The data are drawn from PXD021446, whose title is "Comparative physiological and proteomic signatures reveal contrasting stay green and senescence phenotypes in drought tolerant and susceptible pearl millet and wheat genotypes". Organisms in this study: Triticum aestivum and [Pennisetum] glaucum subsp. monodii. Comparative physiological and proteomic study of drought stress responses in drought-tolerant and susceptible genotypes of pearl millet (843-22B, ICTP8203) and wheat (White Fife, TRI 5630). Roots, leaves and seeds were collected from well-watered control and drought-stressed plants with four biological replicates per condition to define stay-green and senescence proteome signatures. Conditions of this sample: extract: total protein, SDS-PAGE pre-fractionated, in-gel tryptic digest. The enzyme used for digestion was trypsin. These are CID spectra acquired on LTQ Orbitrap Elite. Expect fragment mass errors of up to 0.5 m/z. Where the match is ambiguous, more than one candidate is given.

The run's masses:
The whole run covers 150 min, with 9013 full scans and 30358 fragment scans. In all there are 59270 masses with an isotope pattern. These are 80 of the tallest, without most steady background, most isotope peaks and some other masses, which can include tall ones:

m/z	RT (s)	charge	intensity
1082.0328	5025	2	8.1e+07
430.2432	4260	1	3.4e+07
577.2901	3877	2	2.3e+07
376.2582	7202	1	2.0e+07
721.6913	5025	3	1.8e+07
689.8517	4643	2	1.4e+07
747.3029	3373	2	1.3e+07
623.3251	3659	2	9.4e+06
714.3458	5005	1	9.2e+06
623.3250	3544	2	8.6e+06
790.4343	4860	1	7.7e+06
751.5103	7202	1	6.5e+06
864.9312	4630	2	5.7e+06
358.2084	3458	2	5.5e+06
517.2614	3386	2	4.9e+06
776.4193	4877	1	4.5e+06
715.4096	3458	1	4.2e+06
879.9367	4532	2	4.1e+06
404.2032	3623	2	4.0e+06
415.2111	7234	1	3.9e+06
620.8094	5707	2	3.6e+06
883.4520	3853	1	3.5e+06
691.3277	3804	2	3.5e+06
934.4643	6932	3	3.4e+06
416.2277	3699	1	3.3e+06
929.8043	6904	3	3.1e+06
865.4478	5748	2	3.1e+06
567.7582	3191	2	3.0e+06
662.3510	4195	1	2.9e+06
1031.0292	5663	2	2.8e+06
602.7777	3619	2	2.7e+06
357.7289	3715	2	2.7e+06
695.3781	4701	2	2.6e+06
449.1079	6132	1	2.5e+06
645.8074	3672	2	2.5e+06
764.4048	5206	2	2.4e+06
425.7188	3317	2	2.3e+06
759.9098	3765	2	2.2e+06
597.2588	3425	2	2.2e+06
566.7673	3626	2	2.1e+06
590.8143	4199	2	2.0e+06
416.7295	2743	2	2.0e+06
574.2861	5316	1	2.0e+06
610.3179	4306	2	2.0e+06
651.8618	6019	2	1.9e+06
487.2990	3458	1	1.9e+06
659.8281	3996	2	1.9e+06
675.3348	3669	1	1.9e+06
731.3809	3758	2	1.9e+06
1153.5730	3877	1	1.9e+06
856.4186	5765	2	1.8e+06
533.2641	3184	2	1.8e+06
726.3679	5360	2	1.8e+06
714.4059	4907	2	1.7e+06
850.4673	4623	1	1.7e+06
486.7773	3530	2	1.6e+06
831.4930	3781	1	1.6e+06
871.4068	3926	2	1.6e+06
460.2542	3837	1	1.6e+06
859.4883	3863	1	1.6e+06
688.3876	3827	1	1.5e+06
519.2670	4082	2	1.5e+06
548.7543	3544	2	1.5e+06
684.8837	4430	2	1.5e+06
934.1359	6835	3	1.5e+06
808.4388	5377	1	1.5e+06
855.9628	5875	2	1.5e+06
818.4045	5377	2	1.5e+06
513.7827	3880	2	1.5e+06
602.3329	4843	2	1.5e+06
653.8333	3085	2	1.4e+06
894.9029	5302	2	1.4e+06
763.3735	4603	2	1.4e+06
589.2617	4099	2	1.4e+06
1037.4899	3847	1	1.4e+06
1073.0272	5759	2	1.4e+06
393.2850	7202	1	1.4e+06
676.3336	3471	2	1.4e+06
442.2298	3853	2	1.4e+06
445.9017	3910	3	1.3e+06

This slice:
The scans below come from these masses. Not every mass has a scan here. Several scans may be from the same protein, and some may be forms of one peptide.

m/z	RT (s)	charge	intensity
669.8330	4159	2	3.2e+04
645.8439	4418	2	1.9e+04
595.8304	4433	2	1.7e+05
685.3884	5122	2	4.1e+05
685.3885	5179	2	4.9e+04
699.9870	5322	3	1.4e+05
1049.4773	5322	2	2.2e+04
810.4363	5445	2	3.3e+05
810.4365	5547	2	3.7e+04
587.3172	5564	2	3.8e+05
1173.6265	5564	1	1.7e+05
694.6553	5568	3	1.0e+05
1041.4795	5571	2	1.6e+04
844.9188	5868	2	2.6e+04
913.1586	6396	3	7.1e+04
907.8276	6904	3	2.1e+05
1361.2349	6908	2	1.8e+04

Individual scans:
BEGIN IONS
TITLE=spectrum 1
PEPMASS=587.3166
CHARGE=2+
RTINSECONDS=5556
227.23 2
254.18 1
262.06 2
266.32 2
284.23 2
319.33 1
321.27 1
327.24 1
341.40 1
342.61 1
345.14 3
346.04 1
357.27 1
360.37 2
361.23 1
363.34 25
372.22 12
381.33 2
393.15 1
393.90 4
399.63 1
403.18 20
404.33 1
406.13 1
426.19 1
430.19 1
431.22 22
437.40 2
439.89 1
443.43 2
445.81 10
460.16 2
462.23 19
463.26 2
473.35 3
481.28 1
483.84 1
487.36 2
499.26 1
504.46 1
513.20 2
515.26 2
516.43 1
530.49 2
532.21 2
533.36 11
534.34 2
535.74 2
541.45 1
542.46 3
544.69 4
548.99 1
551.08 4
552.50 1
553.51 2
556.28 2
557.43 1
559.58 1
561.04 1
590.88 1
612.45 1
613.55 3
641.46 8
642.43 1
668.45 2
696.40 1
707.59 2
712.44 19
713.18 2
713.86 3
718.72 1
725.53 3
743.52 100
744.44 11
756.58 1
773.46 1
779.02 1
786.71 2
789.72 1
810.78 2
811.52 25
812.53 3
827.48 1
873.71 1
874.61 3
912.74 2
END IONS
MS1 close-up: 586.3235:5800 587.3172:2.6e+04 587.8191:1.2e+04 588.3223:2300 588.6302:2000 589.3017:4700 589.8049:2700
Peaks accounted for:
* 363.34 = y3
* 462.23 = y4
* 533.36 = y5
* 743.52 = y7
* 372.22 = y7(2+)
* 445.81 = y8(2+)
* 431.22 = b4
* 641.46 = b6
* 712.44 = b7
* 811.52 = b8
* 515.26 = y5-H2O
* 725.53 = y7-H2O
* 403.18 = a4
* 463.26 = y4 13C
* 534.34 = y5 13C
* 642.43 = b6 13C
* 744.44 = y7 13C
* 812.53 = b8 13C
Likeliest peptide: [Gln->pyro-Glu]-QTAFPLAVTSR - high, 99%
Source protein: O-methyltransferase domain-containing protein (CFC21_059472, A0A9R1GQ84, Triticum aestivum)

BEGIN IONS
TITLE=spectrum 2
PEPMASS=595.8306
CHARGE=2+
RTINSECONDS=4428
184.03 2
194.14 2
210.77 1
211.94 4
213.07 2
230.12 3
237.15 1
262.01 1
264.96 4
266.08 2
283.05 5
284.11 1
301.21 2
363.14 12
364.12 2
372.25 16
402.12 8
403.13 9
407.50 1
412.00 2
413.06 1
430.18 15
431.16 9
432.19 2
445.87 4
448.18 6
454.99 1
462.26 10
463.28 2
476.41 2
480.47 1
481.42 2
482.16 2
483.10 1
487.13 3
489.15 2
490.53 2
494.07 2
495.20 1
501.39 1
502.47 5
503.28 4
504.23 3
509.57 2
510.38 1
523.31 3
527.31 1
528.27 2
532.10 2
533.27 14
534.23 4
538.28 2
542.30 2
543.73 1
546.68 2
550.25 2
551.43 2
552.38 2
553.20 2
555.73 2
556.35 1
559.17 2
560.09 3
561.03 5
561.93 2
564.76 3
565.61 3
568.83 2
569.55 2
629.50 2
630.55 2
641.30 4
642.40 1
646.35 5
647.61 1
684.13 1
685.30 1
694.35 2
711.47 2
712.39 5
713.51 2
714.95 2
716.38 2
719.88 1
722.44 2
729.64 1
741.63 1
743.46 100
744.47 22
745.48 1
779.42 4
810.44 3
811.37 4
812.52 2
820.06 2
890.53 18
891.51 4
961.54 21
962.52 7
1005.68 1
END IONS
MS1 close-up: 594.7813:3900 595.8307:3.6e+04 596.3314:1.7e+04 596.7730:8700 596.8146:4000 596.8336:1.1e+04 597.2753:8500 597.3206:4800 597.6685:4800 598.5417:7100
Against scan 1, this peptide measures about 17.03 Da heavier. Recurring here: scan 1's y3, y4, y5, y7, y7(2+) and y8(2+). Moved by the same mass: scan 1's b4 to 448.18.
Peaks accounted for:
* 363.14 = y3
* 462.26 = y4
* 533.27 = y5
* 646.35 = y6
* 743.46 = y7
* 372.25 = y7(2+)
* 890.53 = y8
* 445.87 = y8(2+)
* 961.54 = y9
* 230.12 = b2
* 301.21 = b3
* 448.18 = b4
* 283.05 = b3-H2O
* 430.18 = b4-H2O
* 528.27 = b5-NH3
* 641.30 = b6-NH3
* 712.39 = b7-NH3
* 810.44 = b8-H2O
* 811.37 = b8-NH3
* 364.12 = y3 13C
* 463.28 = y4 13C
* 534.23 = y5 13C
* 642.40 = b6-NH3 13C
* 713.51 = b7-NH3 13C
* 744.47 = y7 13C
* 812.52 = b8-NH3 13C
* 891.51 = y8 13C
* 962.52 = y9 13C
Likeliest peptide: QTAFPLAVTSR - high, 99%
Source protein: O-methyltransferase domain-containing protein (CFC21_059472, A0A9R1GQ84, Triticum aestivum)

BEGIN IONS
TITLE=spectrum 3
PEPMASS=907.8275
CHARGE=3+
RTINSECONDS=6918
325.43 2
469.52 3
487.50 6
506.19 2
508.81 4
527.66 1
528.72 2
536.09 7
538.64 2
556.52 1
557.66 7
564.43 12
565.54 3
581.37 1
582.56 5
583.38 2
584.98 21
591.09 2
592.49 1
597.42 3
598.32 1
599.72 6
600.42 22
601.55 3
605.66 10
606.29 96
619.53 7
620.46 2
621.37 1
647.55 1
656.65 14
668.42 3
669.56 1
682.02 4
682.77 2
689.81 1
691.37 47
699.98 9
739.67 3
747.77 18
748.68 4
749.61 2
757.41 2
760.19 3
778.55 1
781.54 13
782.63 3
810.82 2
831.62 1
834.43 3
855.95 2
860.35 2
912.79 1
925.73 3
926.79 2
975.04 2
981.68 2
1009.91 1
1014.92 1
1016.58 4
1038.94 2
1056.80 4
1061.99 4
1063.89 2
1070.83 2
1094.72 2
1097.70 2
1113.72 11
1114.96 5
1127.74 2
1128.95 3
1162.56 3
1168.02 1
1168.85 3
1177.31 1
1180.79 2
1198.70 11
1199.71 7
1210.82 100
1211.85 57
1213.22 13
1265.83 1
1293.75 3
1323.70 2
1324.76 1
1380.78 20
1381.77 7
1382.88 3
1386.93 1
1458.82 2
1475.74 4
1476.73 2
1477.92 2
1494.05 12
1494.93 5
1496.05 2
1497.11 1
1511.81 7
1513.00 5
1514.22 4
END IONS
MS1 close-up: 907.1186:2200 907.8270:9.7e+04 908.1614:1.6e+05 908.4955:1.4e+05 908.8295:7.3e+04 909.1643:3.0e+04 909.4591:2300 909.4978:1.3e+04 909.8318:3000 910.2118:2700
Peaks accounted for:
* 619.53 = y5
* 1016.58 = y8
* 1113.72 = y9
* 1210.82 = y10
* 606.29 = y10(2+)
* 487.50 = b6
* 600.42 = b7
* 925.73 = b10
* 1056.80 = b11
* 564.43 = b12(2+)
* 1198.70 = b13
* 656.65 = b14(2+)
* 699.98 = b15(2+)
* 1511.81 = b16
* 1293.75 = b14-H2O
* 1380.78 = b15-H2O
* 1494.05 = b16-H2O
* 747.77 = b16-H2O(2+)
* 601.55 = b7 13C
* 620.46 = y5 13C
* 1199.71 = b13 13C
* 1211.85 = y10 13C
* 1381.77 = b15-H2O 13C
* 1494.93 = b16-H2O 13C
* 1513.00 = b16 13C
Likeliest peptide: LGGTASLPDLMAALSLPPPK[Carbamyl]EPFLSR - low, 40%; or something else - low, 60%
Source protein: O-methyltransferase domain-containing protein (CFC21_059472, A0A9R1GQ84, Triticum aestivum), if the peptide is right

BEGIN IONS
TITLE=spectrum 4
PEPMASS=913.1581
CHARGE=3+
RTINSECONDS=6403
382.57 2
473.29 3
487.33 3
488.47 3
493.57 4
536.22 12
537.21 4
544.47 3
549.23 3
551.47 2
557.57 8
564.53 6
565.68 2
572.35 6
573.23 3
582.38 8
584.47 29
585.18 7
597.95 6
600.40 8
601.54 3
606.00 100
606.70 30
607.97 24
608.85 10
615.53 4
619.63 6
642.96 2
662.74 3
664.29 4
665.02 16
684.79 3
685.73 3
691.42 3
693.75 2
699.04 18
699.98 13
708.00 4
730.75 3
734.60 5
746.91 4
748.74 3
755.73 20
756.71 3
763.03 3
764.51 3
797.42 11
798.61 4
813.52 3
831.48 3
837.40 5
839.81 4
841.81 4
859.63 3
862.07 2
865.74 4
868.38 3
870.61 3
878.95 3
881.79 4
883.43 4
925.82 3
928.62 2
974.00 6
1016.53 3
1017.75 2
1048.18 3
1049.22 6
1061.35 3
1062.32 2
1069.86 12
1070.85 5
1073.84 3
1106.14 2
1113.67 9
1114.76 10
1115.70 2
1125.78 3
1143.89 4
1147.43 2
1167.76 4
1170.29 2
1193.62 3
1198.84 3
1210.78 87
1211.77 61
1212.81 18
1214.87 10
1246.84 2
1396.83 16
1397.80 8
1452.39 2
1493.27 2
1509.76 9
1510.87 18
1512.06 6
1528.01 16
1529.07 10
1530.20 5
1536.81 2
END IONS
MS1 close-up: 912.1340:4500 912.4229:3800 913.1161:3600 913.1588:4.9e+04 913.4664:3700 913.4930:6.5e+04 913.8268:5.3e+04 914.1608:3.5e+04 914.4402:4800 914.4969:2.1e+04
Peaks accounted for:
* 1113.67 = y9
* 1210.78 = y10
* 606.00 = y10(2+)
* 1069.86 = y19(2+)
* 487.33 = b6
* 600.40 = b7
* 607.97 = b13(2+)
* 1528.01 = b16
* 764.51 = b16(2+)
* 582.38 = b7-H2O
* 1396.83 = b15-H2O
* 699.04 = b15-H2O(2+)
* 755.73 = b16-H2O(2+)
* 1211.77 = y10 13C
* 1397.80 = b15-H2O 13C
* 1529.07 = b16 13C
Likeliest peptide: LGGTASLPDLM[Oxidation]AALSLPPPK[Carbamyl]EPFLSR - low, 40%; or something else - low, 60%
Source protein: O-methyltransferase domain-containing protein (CFC21_059472, A0A9R1GQ84, Triticum aestivum), if the peptide is right

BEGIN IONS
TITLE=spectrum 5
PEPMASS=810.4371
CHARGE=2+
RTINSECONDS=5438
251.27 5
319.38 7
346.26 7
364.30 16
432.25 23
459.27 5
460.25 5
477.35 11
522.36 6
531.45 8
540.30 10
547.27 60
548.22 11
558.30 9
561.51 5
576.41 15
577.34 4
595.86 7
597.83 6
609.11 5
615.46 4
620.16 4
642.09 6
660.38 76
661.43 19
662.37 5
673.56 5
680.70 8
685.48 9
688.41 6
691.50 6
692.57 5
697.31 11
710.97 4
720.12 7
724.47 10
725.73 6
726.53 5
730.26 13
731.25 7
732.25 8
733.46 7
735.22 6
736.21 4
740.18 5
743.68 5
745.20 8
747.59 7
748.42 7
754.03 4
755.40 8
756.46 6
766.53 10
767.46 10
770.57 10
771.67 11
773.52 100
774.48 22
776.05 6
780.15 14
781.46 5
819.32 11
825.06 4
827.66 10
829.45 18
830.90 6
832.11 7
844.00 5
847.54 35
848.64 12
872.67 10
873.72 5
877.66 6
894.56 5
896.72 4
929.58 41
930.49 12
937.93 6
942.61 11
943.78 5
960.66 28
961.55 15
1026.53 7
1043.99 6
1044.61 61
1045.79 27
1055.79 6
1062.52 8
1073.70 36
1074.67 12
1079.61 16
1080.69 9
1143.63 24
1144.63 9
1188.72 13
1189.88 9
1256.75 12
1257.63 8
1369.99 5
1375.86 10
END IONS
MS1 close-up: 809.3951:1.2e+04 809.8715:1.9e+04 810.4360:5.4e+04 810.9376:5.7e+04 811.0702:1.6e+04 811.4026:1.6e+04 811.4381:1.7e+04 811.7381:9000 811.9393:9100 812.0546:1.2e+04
Peaks accounted for:
* 432.25 = y4
* 547.27 = y5
* 660.38 = y6
* 773.52 = y7
* 872.67 = y8
* 929.58 = y9
* 1044.61 = y10
* 1143.63 = y11
* 1256.75 = y12
* 685.48 = y13(2+)
* 251.27 = b2
* 364.30 = b3
* 477.35 = b4
* 576.41 = b5
* 691.50 = b6
* 748.42 = b7
* 847.54 = b8
* 960.66 = b9
* 1073.70 = b10
* 1188.72 = b11
* 755.40 = y7-H2O
* 1026.53 = y10-H2O
* 346.26 = b3-H2O
* 459.27 = b4-H2O
* 558.30 = b5-H2O
* 673.56 = b6-H2O
* 829.45 = b8-H2O
* 942.61 = b9-H2O
* 548.22 = y5 13C
* 577.34 = b5 13C
* 661.43 = y6 13C
* 774.48 = y7 13C
* 848.64 = b8 13C
* 873.72 = y8 13C
* 930.49 = y9 13C
* 943.78 = b9-H2O 13C
* 961.55 = b9 13C
* 1045.79 = y10 13C
* 1074.67 = b10 13C
* 1144.63 = y11 13C
* 1189.88 = b11 13C
* 1257.63 = y12 13C
Likeliest peptide: SYILVDGVLIDGEAR - high, 99%
Source protein: O-methyltransferase domain-containing protein (CFC21_059472, A0A9R1GQ84, Triticum aestivum)

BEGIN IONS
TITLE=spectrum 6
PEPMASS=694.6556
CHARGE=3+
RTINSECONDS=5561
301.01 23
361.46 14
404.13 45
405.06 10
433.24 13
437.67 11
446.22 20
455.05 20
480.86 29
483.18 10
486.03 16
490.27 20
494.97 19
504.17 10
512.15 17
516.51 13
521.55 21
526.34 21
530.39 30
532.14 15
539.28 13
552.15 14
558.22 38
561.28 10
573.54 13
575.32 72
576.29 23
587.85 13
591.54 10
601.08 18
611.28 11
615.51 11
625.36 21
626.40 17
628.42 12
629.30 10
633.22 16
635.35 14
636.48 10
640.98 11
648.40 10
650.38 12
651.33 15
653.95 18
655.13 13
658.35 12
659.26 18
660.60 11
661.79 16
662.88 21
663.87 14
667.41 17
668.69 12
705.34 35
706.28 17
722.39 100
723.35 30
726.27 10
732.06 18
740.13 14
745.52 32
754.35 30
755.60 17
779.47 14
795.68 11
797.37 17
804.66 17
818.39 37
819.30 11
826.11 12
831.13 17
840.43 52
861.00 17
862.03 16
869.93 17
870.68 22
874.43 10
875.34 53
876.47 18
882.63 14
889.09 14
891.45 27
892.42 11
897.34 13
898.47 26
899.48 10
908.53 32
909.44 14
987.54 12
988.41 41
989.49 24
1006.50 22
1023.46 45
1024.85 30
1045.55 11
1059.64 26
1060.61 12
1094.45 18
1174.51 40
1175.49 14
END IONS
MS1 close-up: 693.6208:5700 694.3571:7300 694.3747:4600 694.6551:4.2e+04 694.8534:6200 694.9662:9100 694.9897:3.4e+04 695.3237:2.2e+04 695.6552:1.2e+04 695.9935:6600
Peaks accounted for:
* 404.13 = y3
* 575.32 = y4
* 722.39 = y5
* 908.53 = y6
* 1023.46 = y7
* 1094.45 = y8
* 826.11 = y14(2+)
* 301.01 = b2
* 561.28 = b4
* 648.40 = b5
* 705.34 = b6
* 818.39 = b7
* 875.34 = b8
* 988.41 = b9
* 494.97 = b9(2+)
* 1059.64 = b10
* 530.39 = b10(2+)
* 1174.51 = b11
* 587.85 = b11(2+)
* 754.35 = b13(2+)
* 745.52 = b13-H2O(2+)
* 891.45 = y15(2+) or y6-NH3
* 405.06 = y3 13C
* 576.29 = y4 13C
* 706.28 = b6 13C
* 723.35 = y5 13C
* 819.30 = b7 13C
* 876.47 = b8 13C
* 909.44 = y6 13C
* 989.49 = b9 13C
* 1060.61 = b10 13C
* 1175.49 = b11 13C
Likeliest peptide: YHMESGLGLADWFK[Carbamyl]NDR - fairly high, 90%
Source protein: O-methyltransferase domain-containing protein (CFC21_059472, A0A9R1GQ84, Triticum aestivum)

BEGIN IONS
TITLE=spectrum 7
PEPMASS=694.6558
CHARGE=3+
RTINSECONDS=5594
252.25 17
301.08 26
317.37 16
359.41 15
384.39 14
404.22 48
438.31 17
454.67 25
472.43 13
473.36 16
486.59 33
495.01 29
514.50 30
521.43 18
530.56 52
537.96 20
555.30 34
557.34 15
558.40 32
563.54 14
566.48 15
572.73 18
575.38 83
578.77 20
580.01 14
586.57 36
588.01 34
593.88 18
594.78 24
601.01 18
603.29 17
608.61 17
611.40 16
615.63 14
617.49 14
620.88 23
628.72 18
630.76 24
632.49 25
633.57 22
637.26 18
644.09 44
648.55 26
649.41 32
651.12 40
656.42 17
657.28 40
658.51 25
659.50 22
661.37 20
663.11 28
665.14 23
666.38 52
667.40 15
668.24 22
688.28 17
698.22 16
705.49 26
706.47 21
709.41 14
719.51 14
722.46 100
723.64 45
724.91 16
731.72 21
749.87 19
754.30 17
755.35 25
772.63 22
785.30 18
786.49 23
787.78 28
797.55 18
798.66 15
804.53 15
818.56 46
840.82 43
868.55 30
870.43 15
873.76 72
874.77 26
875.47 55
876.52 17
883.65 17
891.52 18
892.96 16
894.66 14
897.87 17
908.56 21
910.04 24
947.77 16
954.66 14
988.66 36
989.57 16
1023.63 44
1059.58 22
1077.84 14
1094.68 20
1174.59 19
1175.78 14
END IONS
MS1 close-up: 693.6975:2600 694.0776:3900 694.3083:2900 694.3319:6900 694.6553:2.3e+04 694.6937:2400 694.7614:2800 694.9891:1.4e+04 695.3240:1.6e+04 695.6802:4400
Same precursor as scan 6. Shared peaks include that scan's b11, b11(2+), y3, y4, y5, y6, y7 and y8.
Peaks accounted for:
* 404.22 = y3
* 575.38 = y4
* 722.46 = y5
* 908.56 = y6
* 1023.63 = y7
* 1094.68 = y8
* 301.08 = b2
* 818.56 = b7
* 875.47 = b8
* 438.31 = b8(2+)
* 988.66 = b9
* 495.01 = b9(2+)
* 1059.58 = b10
* 530.56 = b10(2+)
* 1174.59 = b11
* 588.01 = b11(2+)
* 954.66 = b16(2+)
* 705.49 = b6 or y5-NH3
* 891.52 = y15(2+) or y6-NH3
* 723.64 = y5 13C
* 876.52 = b8 13C
* 989.57 = b9 13C
* 1175.78 = b11 13C
Likeliest peptide: YHMESGLGLADWFK[Carbamyl]NDR - fairly high, 90%
Source protein: O-methyltransferase domain-containing protein (CFC21_059472, A0A9R1GQ84, Triticum aestivum)

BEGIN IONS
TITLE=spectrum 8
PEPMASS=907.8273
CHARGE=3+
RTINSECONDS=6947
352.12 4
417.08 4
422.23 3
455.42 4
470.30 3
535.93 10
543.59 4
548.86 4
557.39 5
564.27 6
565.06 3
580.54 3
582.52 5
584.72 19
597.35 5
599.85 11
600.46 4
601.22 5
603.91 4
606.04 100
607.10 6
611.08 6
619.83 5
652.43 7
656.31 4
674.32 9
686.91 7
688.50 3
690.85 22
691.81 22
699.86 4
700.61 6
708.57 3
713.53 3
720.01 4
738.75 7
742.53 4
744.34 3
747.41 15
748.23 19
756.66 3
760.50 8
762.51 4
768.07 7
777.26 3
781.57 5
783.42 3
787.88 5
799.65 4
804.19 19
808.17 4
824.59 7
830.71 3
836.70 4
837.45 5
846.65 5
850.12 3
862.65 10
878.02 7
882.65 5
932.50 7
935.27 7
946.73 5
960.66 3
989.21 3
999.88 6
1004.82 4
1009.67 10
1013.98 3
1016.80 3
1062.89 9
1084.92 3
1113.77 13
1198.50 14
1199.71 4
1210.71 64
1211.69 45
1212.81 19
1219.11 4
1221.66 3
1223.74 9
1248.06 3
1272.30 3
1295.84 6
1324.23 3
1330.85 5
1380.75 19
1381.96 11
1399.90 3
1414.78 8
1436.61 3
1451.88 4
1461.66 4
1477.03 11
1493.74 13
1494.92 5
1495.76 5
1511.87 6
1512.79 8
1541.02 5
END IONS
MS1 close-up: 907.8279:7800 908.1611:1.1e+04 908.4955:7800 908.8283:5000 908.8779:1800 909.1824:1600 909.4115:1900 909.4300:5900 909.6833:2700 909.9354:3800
Peaks accounted for:
* 748.23 = y6
* 1113.77 = y9
* 1210.71 = y10
* 606.04 = y10(2+)
* 762.51 = y13(2+)
* 1198.50 = b13
* 1511.87 = b16
* 601.22 = y5-H2O
* 1380.75 = b15-H2O
* 690.85 = b15-H2O(2+)
* 1493.74 = b16-H2O
* 747.41 = b16-H2O(2+)
* 599.85 = b13(2+) or y16(3+)
* 1211.69 = y10 13C
* 1494.92 = b16-H2O 13C
Likeliest peptide: LGGTASLPDLMAALSLPPPK[Carbamyl]EPFLSR - low, 40%; or something else - low, 60%
Source protein: O-methyltransferase domain-containing protein (CFC21_059472, A0A9R1GQ84, Triticum aestivum), if the peptide is right

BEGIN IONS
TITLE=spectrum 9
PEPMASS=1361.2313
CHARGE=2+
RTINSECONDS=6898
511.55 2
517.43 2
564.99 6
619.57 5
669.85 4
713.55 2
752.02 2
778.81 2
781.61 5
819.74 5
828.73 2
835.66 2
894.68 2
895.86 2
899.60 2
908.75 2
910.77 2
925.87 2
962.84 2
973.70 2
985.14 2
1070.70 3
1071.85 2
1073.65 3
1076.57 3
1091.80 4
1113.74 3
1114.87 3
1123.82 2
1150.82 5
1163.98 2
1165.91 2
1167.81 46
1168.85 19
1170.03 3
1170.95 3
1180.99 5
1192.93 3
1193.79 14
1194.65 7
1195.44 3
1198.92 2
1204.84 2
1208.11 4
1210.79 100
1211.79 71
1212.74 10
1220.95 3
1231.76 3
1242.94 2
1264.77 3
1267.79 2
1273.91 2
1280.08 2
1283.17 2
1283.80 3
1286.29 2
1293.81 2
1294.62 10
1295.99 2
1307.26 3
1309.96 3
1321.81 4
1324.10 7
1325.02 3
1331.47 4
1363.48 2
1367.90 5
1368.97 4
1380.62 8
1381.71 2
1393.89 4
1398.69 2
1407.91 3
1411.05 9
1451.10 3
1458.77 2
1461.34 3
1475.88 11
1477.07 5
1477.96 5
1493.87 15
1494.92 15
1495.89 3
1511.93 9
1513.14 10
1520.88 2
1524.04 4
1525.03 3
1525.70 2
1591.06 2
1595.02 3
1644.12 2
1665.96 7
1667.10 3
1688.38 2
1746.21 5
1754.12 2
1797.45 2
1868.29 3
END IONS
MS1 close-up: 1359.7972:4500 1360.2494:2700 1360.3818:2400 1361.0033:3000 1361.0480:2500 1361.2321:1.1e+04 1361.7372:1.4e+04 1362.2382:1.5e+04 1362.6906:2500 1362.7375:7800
Peaks accounted for:
* 619.57 = y5
* 1113.74 = y9
* 1210.79 = y10
* 1411.05 = y12
* 1524.04 = y13
* 1595.02 = y14
* 1665.96 = y15
* 1511.93 = b16
* 1193.79 = y10-NH3
* 1393.89 = y12-NH3
* 1380.62 = b15-H2O
* 1493.87 = b16-H2O
* 1591.06 = b17-H2O
* 1283.80 = a14
* 1194.65 = y10-NH3 13C
* 1211.79 = y10 13C
* 1381.71 = b15-H2O 13C
* 1494.92 = b16-H2O 13C
* 1525.03 = y13 13C
* 1667.10 = y15 13C
Likeliest peptide: LGGTASLPDLMAALSLPPPK[Carbamyl]EPFLSR - very low, 35%; or something else - medium, 65%
Source protein: O-methyltransferase domain-containing protein (CFC21_059472, A0A9R1GQ84, Triticum aestivum), if the peptide is right

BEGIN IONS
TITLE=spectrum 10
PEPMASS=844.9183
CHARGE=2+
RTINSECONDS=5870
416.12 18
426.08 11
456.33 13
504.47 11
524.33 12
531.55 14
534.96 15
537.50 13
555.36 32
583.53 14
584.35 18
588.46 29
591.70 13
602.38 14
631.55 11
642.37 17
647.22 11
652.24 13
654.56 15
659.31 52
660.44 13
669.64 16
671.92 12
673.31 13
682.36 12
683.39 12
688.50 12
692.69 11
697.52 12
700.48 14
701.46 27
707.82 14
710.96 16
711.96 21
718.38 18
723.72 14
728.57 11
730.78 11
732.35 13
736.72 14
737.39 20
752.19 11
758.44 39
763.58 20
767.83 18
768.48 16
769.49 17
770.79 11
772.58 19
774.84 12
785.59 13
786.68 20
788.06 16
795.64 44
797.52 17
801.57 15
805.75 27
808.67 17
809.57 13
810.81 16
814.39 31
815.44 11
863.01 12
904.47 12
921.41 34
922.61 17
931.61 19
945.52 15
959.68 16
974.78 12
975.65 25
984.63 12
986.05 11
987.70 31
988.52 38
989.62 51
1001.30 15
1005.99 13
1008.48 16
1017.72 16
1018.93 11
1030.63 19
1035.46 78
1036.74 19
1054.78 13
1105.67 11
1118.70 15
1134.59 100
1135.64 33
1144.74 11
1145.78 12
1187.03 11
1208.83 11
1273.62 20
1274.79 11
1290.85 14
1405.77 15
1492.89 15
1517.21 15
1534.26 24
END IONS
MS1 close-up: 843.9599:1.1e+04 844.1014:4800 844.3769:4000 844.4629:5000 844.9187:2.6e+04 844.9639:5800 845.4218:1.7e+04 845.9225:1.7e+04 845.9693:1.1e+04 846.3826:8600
Peaks accounted for:
* 416.12 = y3
* 588.46 = y5
* 659.31 = y6
* 758.44 = y7
* 921.41 = y8
* 1035.46 = y9
* 1134.59 = y10
* 1290.85 = y12
* 1405.77 = y13
* 1492.89 = y14
* 795.64 = y15(2+)
* 456.33 = b5
* 555.36 = b6
* 654.56 = b7
* 768.48 = b8
* 931.61 = b9
* 1030.63 = b10
* 1273.62 = b13
* 660.44 = y6 13C
* 922.61 = y8 13C
* 1135.64 = y10 13C
* 1274.79 = b13 13C
Likeliest peptide: VPSDGVVNYVAGDLFH - high, 99%
Source protein: O-methyltransferase domain-containing protein (CFC21_059472, A0A9R1GQ84, Triticum aestivum)

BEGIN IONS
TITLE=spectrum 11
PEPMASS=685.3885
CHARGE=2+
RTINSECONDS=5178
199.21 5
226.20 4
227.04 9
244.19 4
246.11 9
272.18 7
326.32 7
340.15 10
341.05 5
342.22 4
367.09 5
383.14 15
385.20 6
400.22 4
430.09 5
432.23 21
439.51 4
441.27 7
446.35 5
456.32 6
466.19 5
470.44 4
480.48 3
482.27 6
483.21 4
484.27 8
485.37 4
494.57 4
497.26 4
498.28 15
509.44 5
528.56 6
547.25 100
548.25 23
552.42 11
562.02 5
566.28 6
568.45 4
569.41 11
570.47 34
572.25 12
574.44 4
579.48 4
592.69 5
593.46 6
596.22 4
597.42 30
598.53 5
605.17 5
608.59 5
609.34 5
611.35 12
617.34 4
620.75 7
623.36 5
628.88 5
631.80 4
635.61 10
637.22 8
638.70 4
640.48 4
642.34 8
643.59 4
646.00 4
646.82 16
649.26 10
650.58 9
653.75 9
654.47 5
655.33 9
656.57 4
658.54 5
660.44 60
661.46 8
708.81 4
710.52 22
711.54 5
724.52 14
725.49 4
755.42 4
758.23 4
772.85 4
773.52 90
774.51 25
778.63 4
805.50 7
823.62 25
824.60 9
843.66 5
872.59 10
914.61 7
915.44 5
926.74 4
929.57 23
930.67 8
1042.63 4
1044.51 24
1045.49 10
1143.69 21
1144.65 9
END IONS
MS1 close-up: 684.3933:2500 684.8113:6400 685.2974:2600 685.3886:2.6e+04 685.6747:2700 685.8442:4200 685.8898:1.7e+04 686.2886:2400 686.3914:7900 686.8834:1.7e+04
Against scan 5, this peptide measures about 250.10 Da lighter. Shared peaks include scan 5's y4, y5, y6, y7, y8, y9, y10 and y11. Shifted by that mass: scan 5's b5 to 326.32 (b3 here), b6 to 441.27 (b4 here), b7 to 498.28 (b5 here), b8 to 597.42 (b6 here), b9 to 710.52 (b7 here).
Peaks accounted for:
* 246.11 = y2
* 432.23 = y4
* 547.25 = y5
* 660.44 = y6
* 773.52 = y7
* 872.59 = y8
* 929.57 = y9
* 1044.51 = y10
* 1143.69 = y11
* 326.32 = b3
* 441.27 = b4
* 498.28 = b5
* 597.42 = b6
* 710.52 = b7
* 823.62 = b8
* 642.34 = y6-H2O
* 755.42 = y7-H2O
* 579.48 = b6-H2O
* 805.50 = b8-H2O
* 199.21 = a2
* 470.44 = a5
* 569.41 = a6
* 548.25 = y5 13C
* 598.53 = b6 13C
* 661.46 = y6 13C
* 711.54 = b7 13C
* 774.51 = y7 13C
* 824.60 = b8 13C
* 930.67 = y9 13C
* 1045.49 = y10 13C
* 1144.65 = y11 13C
Likeliest peptide: ILVDGVLIDGEAR - high, 99%
Source protein: O-methyltransferase domain-containing protein (CFC21_059472, A0A9R1GQ84, Triticum aestivum)

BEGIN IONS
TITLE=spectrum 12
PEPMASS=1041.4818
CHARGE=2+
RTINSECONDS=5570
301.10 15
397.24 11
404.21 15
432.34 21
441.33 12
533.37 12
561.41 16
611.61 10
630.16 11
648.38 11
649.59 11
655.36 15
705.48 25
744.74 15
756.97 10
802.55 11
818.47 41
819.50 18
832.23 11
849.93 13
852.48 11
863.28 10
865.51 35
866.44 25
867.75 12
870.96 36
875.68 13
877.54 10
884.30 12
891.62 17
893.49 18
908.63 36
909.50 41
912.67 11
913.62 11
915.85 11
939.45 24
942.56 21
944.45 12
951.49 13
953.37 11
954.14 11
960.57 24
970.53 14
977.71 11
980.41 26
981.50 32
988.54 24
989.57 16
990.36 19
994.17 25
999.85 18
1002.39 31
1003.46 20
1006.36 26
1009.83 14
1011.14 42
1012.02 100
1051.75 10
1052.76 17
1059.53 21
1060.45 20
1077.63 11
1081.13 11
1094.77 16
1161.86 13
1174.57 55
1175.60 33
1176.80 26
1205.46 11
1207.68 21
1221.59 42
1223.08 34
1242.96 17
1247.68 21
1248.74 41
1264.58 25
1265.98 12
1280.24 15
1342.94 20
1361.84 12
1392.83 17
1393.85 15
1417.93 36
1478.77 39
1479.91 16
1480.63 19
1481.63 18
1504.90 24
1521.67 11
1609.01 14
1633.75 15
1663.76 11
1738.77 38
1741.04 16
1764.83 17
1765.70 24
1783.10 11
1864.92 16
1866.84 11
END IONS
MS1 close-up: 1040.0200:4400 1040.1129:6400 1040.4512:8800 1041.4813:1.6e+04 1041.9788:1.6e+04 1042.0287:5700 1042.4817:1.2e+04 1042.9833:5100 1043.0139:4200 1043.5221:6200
Same neutral mass as scan 7, in a different charge state and at about the same time. The peaks in common include scan 7's b2, b7, b9, b10, b11, y6 and y8.
Peaks accounted for:
* 908.63 = y6
* 1094.77 = y8
* 1207.68 = y9
* 1264.58 = y10
* 1521.67 = y13
* 301.10 = b2
* 432.34 = b3
* 561.41 = b4
* 648.38 = b5
* 818.47 = b7
* 988.54 = b9
* 1059.53 = b10
* 1174.57 = b11
* 1247.68 = y10-NH3
* 970.53 = b9-H2O
* 533.37 = a4
* 404.21 = y3 or a3
* 705.48 = b6 or y5-NH3
* 891.62 = y15(2+) or y6-NH3
* 819.50 = b7 13C
* 989.57 = b9 13C
* 1175.60 = b11 13C
Likeliest peptide: YHMESGLGLADWFK[Carbamyl]NDR - fairly high, 85%; or something else - very low, 15%
Source protein: O-methyltransferase domain-containing protein (CFC21_059472, A0A9R1GQ84, Triticum aestivum)

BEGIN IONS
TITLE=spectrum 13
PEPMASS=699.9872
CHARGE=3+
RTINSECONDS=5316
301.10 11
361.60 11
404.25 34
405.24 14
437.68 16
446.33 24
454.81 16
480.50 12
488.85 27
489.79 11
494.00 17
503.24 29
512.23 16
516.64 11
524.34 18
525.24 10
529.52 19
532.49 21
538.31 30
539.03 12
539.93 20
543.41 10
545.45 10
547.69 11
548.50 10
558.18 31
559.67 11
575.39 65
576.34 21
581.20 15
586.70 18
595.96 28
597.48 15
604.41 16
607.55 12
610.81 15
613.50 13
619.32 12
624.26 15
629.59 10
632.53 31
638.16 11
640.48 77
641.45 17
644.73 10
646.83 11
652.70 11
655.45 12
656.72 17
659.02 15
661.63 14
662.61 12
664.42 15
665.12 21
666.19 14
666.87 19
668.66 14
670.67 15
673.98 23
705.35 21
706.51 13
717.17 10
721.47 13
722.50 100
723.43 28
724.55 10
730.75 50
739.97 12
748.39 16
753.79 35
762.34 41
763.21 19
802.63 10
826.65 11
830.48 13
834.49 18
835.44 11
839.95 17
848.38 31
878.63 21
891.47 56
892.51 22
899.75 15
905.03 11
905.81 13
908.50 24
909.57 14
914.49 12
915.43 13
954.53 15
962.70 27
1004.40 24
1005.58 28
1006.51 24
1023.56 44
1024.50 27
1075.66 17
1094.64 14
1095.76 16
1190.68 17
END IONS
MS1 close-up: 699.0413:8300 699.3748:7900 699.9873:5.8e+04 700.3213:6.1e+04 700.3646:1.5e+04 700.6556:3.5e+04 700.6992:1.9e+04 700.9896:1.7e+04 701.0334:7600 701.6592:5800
Relative to scan 12, this peptide measures about 15.99 Da heavier. Recurring here: scan 12's y6 and y8. Shifted by that mass: that scan's b5 to 664.42, b7 to 834.49, b10 to 1075.66.
Peaks accounted for:
* 404.25 = y3
* 575.39 = y4
* 722.50 = y5
* 908.50 = y6
* 1023.56 = y7
* 1094.64 = y8
* 604.41 = y9(2+)
* 899.75 = y15(2+)
* 664.42 = b5
* 834.49 = b7
* 891.47 = b8
* 446.33 = b8(2+)
* 1075.66 = b10
* 538.31 = b10(2+)
* 762.34 = b13(2+)
* 848.38 = b14(2+)
* 905.03 = b15(2+)
* 962.70 = b16(2+)
* 1005.58 = y7-H2O
* 1190.68 = b11 or y9-NH3
* 576.34 = y4 13C
* 723.43 = y5 13C
* 835.44 = b7 13C
* 892.51 = b8 13C
* 909.57 = y6 13C
* 1024.50 = y7 13C
Likeliest peptide: YHM[Oxidation]ESGLGLADWFK[Carbamyl]NDR - fairly high, 90%
Source protein: O-methyltransferase domain-containing protein (CFC21_059472, A0A9R1GQ84, Triticum aestivum)

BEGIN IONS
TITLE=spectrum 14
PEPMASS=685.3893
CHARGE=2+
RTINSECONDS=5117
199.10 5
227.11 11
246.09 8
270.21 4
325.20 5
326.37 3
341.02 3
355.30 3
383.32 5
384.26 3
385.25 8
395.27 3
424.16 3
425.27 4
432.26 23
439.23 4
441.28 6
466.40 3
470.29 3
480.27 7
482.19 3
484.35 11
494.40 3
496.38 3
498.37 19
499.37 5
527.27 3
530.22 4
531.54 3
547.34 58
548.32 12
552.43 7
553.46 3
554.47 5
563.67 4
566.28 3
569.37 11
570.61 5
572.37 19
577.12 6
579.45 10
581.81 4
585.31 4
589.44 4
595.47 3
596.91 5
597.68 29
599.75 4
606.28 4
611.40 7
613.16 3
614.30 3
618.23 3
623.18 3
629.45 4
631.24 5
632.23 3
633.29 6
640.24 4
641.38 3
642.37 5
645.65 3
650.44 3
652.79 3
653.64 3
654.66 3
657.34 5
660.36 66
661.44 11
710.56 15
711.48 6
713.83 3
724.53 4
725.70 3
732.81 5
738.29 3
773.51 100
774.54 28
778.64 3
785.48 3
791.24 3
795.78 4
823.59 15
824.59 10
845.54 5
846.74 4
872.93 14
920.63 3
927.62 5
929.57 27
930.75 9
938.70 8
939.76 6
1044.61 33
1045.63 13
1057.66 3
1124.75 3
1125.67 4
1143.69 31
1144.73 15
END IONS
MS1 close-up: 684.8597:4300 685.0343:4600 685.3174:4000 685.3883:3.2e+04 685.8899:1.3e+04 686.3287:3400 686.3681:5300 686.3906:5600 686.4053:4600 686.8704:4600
The same precursor as scan 11. Recurring here: that scan's y2, y4, y5, y6, y7, y9, y10 and y11.
Peaks accounted for:
* 246.09 = y2
* 432.26 = y4
* 547.34 = y5
* 660.36 = y6
* 773.51 = y7
* 929.57 = y9
* 1044.61 = y10
* 1143.69 = y11
* 572.37 = y11(2+)
* 227.11 = b2
* 441.28 = b4
* 498.37 = b5
* 710.56 = b7
* 823.59 = b8
* 938.70 = b9
* 1124.75 = b11
* 642.37 = y6-H2O
* 1125.67 = y11-H2O
* 480.27 = b5-H2O
* 579.45 = b6-H2O
* 920.63 = b9-H2O
* 499.37 = b5 13C
* 548.32 = y5 13C
* 661.44 = y6 13C
* 711.48 = b7 13C
* 774.54 = y7 13C
* 824.59 = b8 13C
* 930.75 = y9 13C
* 939.76 = b9 13C
* 1045.63 = y10 13C
* 1144.73 = y11 13C
Likeliest peptide: ILVDGVLIDGEAR - high, 99%
Source protein: O-methyltransferase domain-containing protein (CFC21_059472, A0A9R1GQ84, Triticum aestivum)

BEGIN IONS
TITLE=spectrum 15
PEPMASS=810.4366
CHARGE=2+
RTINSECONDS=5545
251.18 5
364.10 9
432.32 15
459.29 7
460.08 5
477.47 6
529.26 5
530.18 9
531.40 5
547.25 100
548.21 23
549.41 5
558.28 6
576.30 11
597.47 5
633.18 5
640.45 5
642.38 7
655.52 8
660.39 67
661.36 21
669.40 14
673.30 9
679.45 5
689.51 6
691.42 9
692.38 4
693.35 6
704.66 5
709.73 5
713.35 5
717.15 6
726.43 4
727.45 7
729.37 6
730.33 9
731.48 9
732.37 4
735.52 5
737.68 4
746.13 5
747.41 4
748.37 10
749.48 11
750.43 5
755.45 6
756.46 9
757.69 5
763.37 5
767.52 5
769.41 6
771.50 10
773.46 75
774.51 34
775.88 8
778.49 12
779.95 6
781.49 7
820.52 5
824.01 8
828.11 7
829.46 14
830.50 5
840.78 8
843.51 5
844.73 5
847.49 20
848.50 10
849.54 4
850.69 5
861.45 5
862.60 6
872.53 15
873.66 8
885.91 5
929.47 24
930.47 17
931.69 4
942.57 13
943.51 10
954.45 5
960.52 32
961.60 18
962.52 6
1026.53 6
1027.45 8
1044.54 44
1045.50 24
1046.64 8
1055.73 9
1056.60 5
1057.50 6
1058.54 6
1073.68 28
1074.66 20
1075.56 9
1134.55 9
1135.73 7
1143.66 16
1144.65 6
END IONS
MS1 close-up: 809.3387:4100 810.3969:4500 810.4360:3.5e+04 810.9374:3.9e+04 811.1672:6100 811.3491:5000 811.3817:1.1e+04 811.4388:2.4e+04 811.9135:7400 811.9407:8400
The same precursor as scan 5, but 2 min later. The peaks in common include that scan's y4, y5, y6, y7, y8, y9, y10 and y11.
Peaks accounted for:
* 432.32 = y4
* 547.25 = y5
* 660.39 = y6
* 773.46 = y7
* 872.53 = y8
* 929.47 = y9
* 1044.54 = y10
* 1143.66 = y11
* 251.18 = b2
* 364.10 = b3
* 576.30 = b5
* 691.42 = b6
* 748.37 = b7
* 847.49 = b8
* 960.52 = b9
* 1073.68 = b10
* 529.26 = y5-H2O
* 530.18 = y5-NH3
* 642.38 = y6-H2O
* 755.45 = y7-H2O
* 756.46 = y7-NH3
* 1026.53 = y10-H2O
* 459.29 = b4-H2O
* 558.28 = b5-H2O
* 673.30 = b6-H2O
* 730.33 = b7-H2O
* 829.46 = b8-H2O
* 942.57 = b9-H2O
* 1055.73 = b10-H2O
* 548.21 = y5 13C
* 661.36 = y6 13C
* 692.38 = b6 13C
* 774.51 = y7 13C
* 830.50 = b8-H2O 13C
* 848.50 = b8 13C
* 873.66 = y8 13C
* 930.47 = y9 13C
* 943.51 = b9-H2O 13C
* 961.60 = b9 13C
* 1045.50 = y10 13C
* 1056.60 = b10-H2O 13C
* 1074.66 = b10 13C
* 1144.65 = y11 13C
Likeliest peptide: SYILVDGVLIDGEAR - high, 99%
Source protein: O-methyltransferase domain-containing protein (CFC21_059472, A0A9R1GQ84, Triticum aestivum)

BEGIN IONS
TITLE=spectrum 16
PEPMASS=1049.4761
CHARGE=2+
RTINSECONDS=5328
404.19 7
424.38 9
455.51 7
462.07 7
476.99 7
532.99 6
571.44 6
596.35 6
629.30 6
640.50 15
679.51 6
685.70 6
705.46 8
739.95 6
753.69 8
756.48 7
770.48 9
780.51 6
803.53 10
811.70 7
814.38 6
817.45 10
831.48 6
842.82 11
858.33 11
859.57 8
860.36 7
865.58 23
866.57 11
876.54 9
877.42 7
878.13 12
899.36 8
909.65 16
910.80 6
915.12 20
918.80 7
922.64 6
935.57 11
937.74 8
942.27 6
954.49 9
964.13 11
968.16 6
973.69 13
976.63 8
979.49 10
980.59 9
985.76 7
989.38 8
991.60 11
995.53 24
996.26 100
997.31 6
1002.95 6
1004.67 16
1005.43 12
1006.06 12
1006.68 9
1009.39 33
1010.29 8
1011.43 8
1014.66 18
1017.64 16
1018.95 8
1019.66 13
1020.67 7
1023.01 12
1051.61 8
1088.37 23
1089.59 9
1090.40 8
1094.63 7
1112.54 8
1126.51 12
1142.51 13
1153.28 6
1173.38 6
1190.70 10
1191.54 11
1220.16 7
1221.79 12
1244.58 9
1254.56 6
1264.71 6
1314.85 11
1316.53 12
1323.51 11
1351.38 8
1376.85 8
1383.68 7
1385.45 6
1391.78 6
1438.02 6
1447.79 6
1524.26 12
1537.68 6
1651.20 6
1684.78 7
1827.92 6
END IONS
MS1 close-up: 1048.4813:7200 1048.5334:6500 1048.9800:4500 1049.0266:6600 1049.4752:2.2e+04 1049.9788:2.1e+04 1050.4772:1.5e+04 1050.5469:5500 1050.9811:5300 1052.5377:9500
Peaks accounted for: nothing assigned
Likeliest peptide: none found

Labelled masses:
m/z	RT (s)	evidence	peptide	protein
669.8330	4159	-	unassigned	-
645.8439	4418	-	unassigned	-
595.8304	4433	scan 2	QTAFPLAVTSR	O-methyltransferase domain-containing protein (A0A9R1GQ84)
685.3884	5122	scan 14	ILVDGVLIDGEAR	O-methyltransferase domain-containing protein (A0A9R1GQ84)
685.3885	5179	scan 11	ILVDGVLIDGEAR	O-methyltransferase domain-containing protein (A0A9R1GQ84)
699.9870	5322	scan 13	YHM[Oxidation]ESGLGLADWFK[Carbamyl]NDR	O-methyltransferase domain-containing protein (A0A9R1GQ84)
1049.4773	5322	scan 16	unassigned	-
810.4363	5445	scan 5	SYILVDGVLIDGEAR	O-methyltransferase domain-containing protein (A0A9R1GQ84)
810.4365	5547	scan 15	SYILVDGVLIDGEAR	O-methyltransferase domain-containing protein (A0A9R1GQ84)
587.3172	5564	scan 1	[Gln->pyro-Glu]-QTAFPLAVTSR	O-methyltransferase domain-containing protein (A0A9R1GQ84)
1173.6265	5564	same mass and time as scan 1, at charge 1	[Gln->pyro-Glu]-QTAFPLAVTSR	O-methyltransferase domain-containing protein (A0A9R1GQ84)
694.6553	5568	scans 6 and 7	YHMESGLGLADWFK[Carbamyl]NDR	O-methyltransferase domain-containing protein (A0A9R1GQ84)
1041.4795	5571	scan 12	YHMESGLGLADWFK[Carbamyl]NDR	O-methyltransferase domain-containing protein (A0A9R1GQ84)
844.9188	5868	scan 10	VPSDGVVNYVAGDLFH	O-methyltransferase domain-containing protein (A0A9R1GQ84)
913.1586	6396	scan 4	LGGTASLPDLM[Oxidation]AALSLPPPK[Carbamyl]EPFLSR (only a guess)	O-methyltransferase domain-containing protein (A0A9R1GQ84), if the peptide is right
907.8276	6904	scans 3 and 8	LGGTASLPDLMAALSLPPPK[Carbamyl]EPFLSR (only a guess)	O-methyltransferase domain-containing protein (A0A9R1GQ84), if the peptide is right
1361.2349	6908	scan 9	LGGTASLPDLMAALSLPPPK[Carbamyl]EPFLSR (only a guess)	O-methyltransferase domain-containing protein (A0A9R1GQ84), if the peptide is right

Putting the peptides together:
- Scans 1, 2, 5, 6, 7, 10, 11, 12, 13, 14 and 15: 5 peptides of O-methyltransferase domain-containing protein (CFC21_059472, A0A9R1GQ84, Triticum aestivum). These scans cover residues 98-140 and 236-251 of its 360 residues. Scans 3, 4, 8 and 9 may belong here too.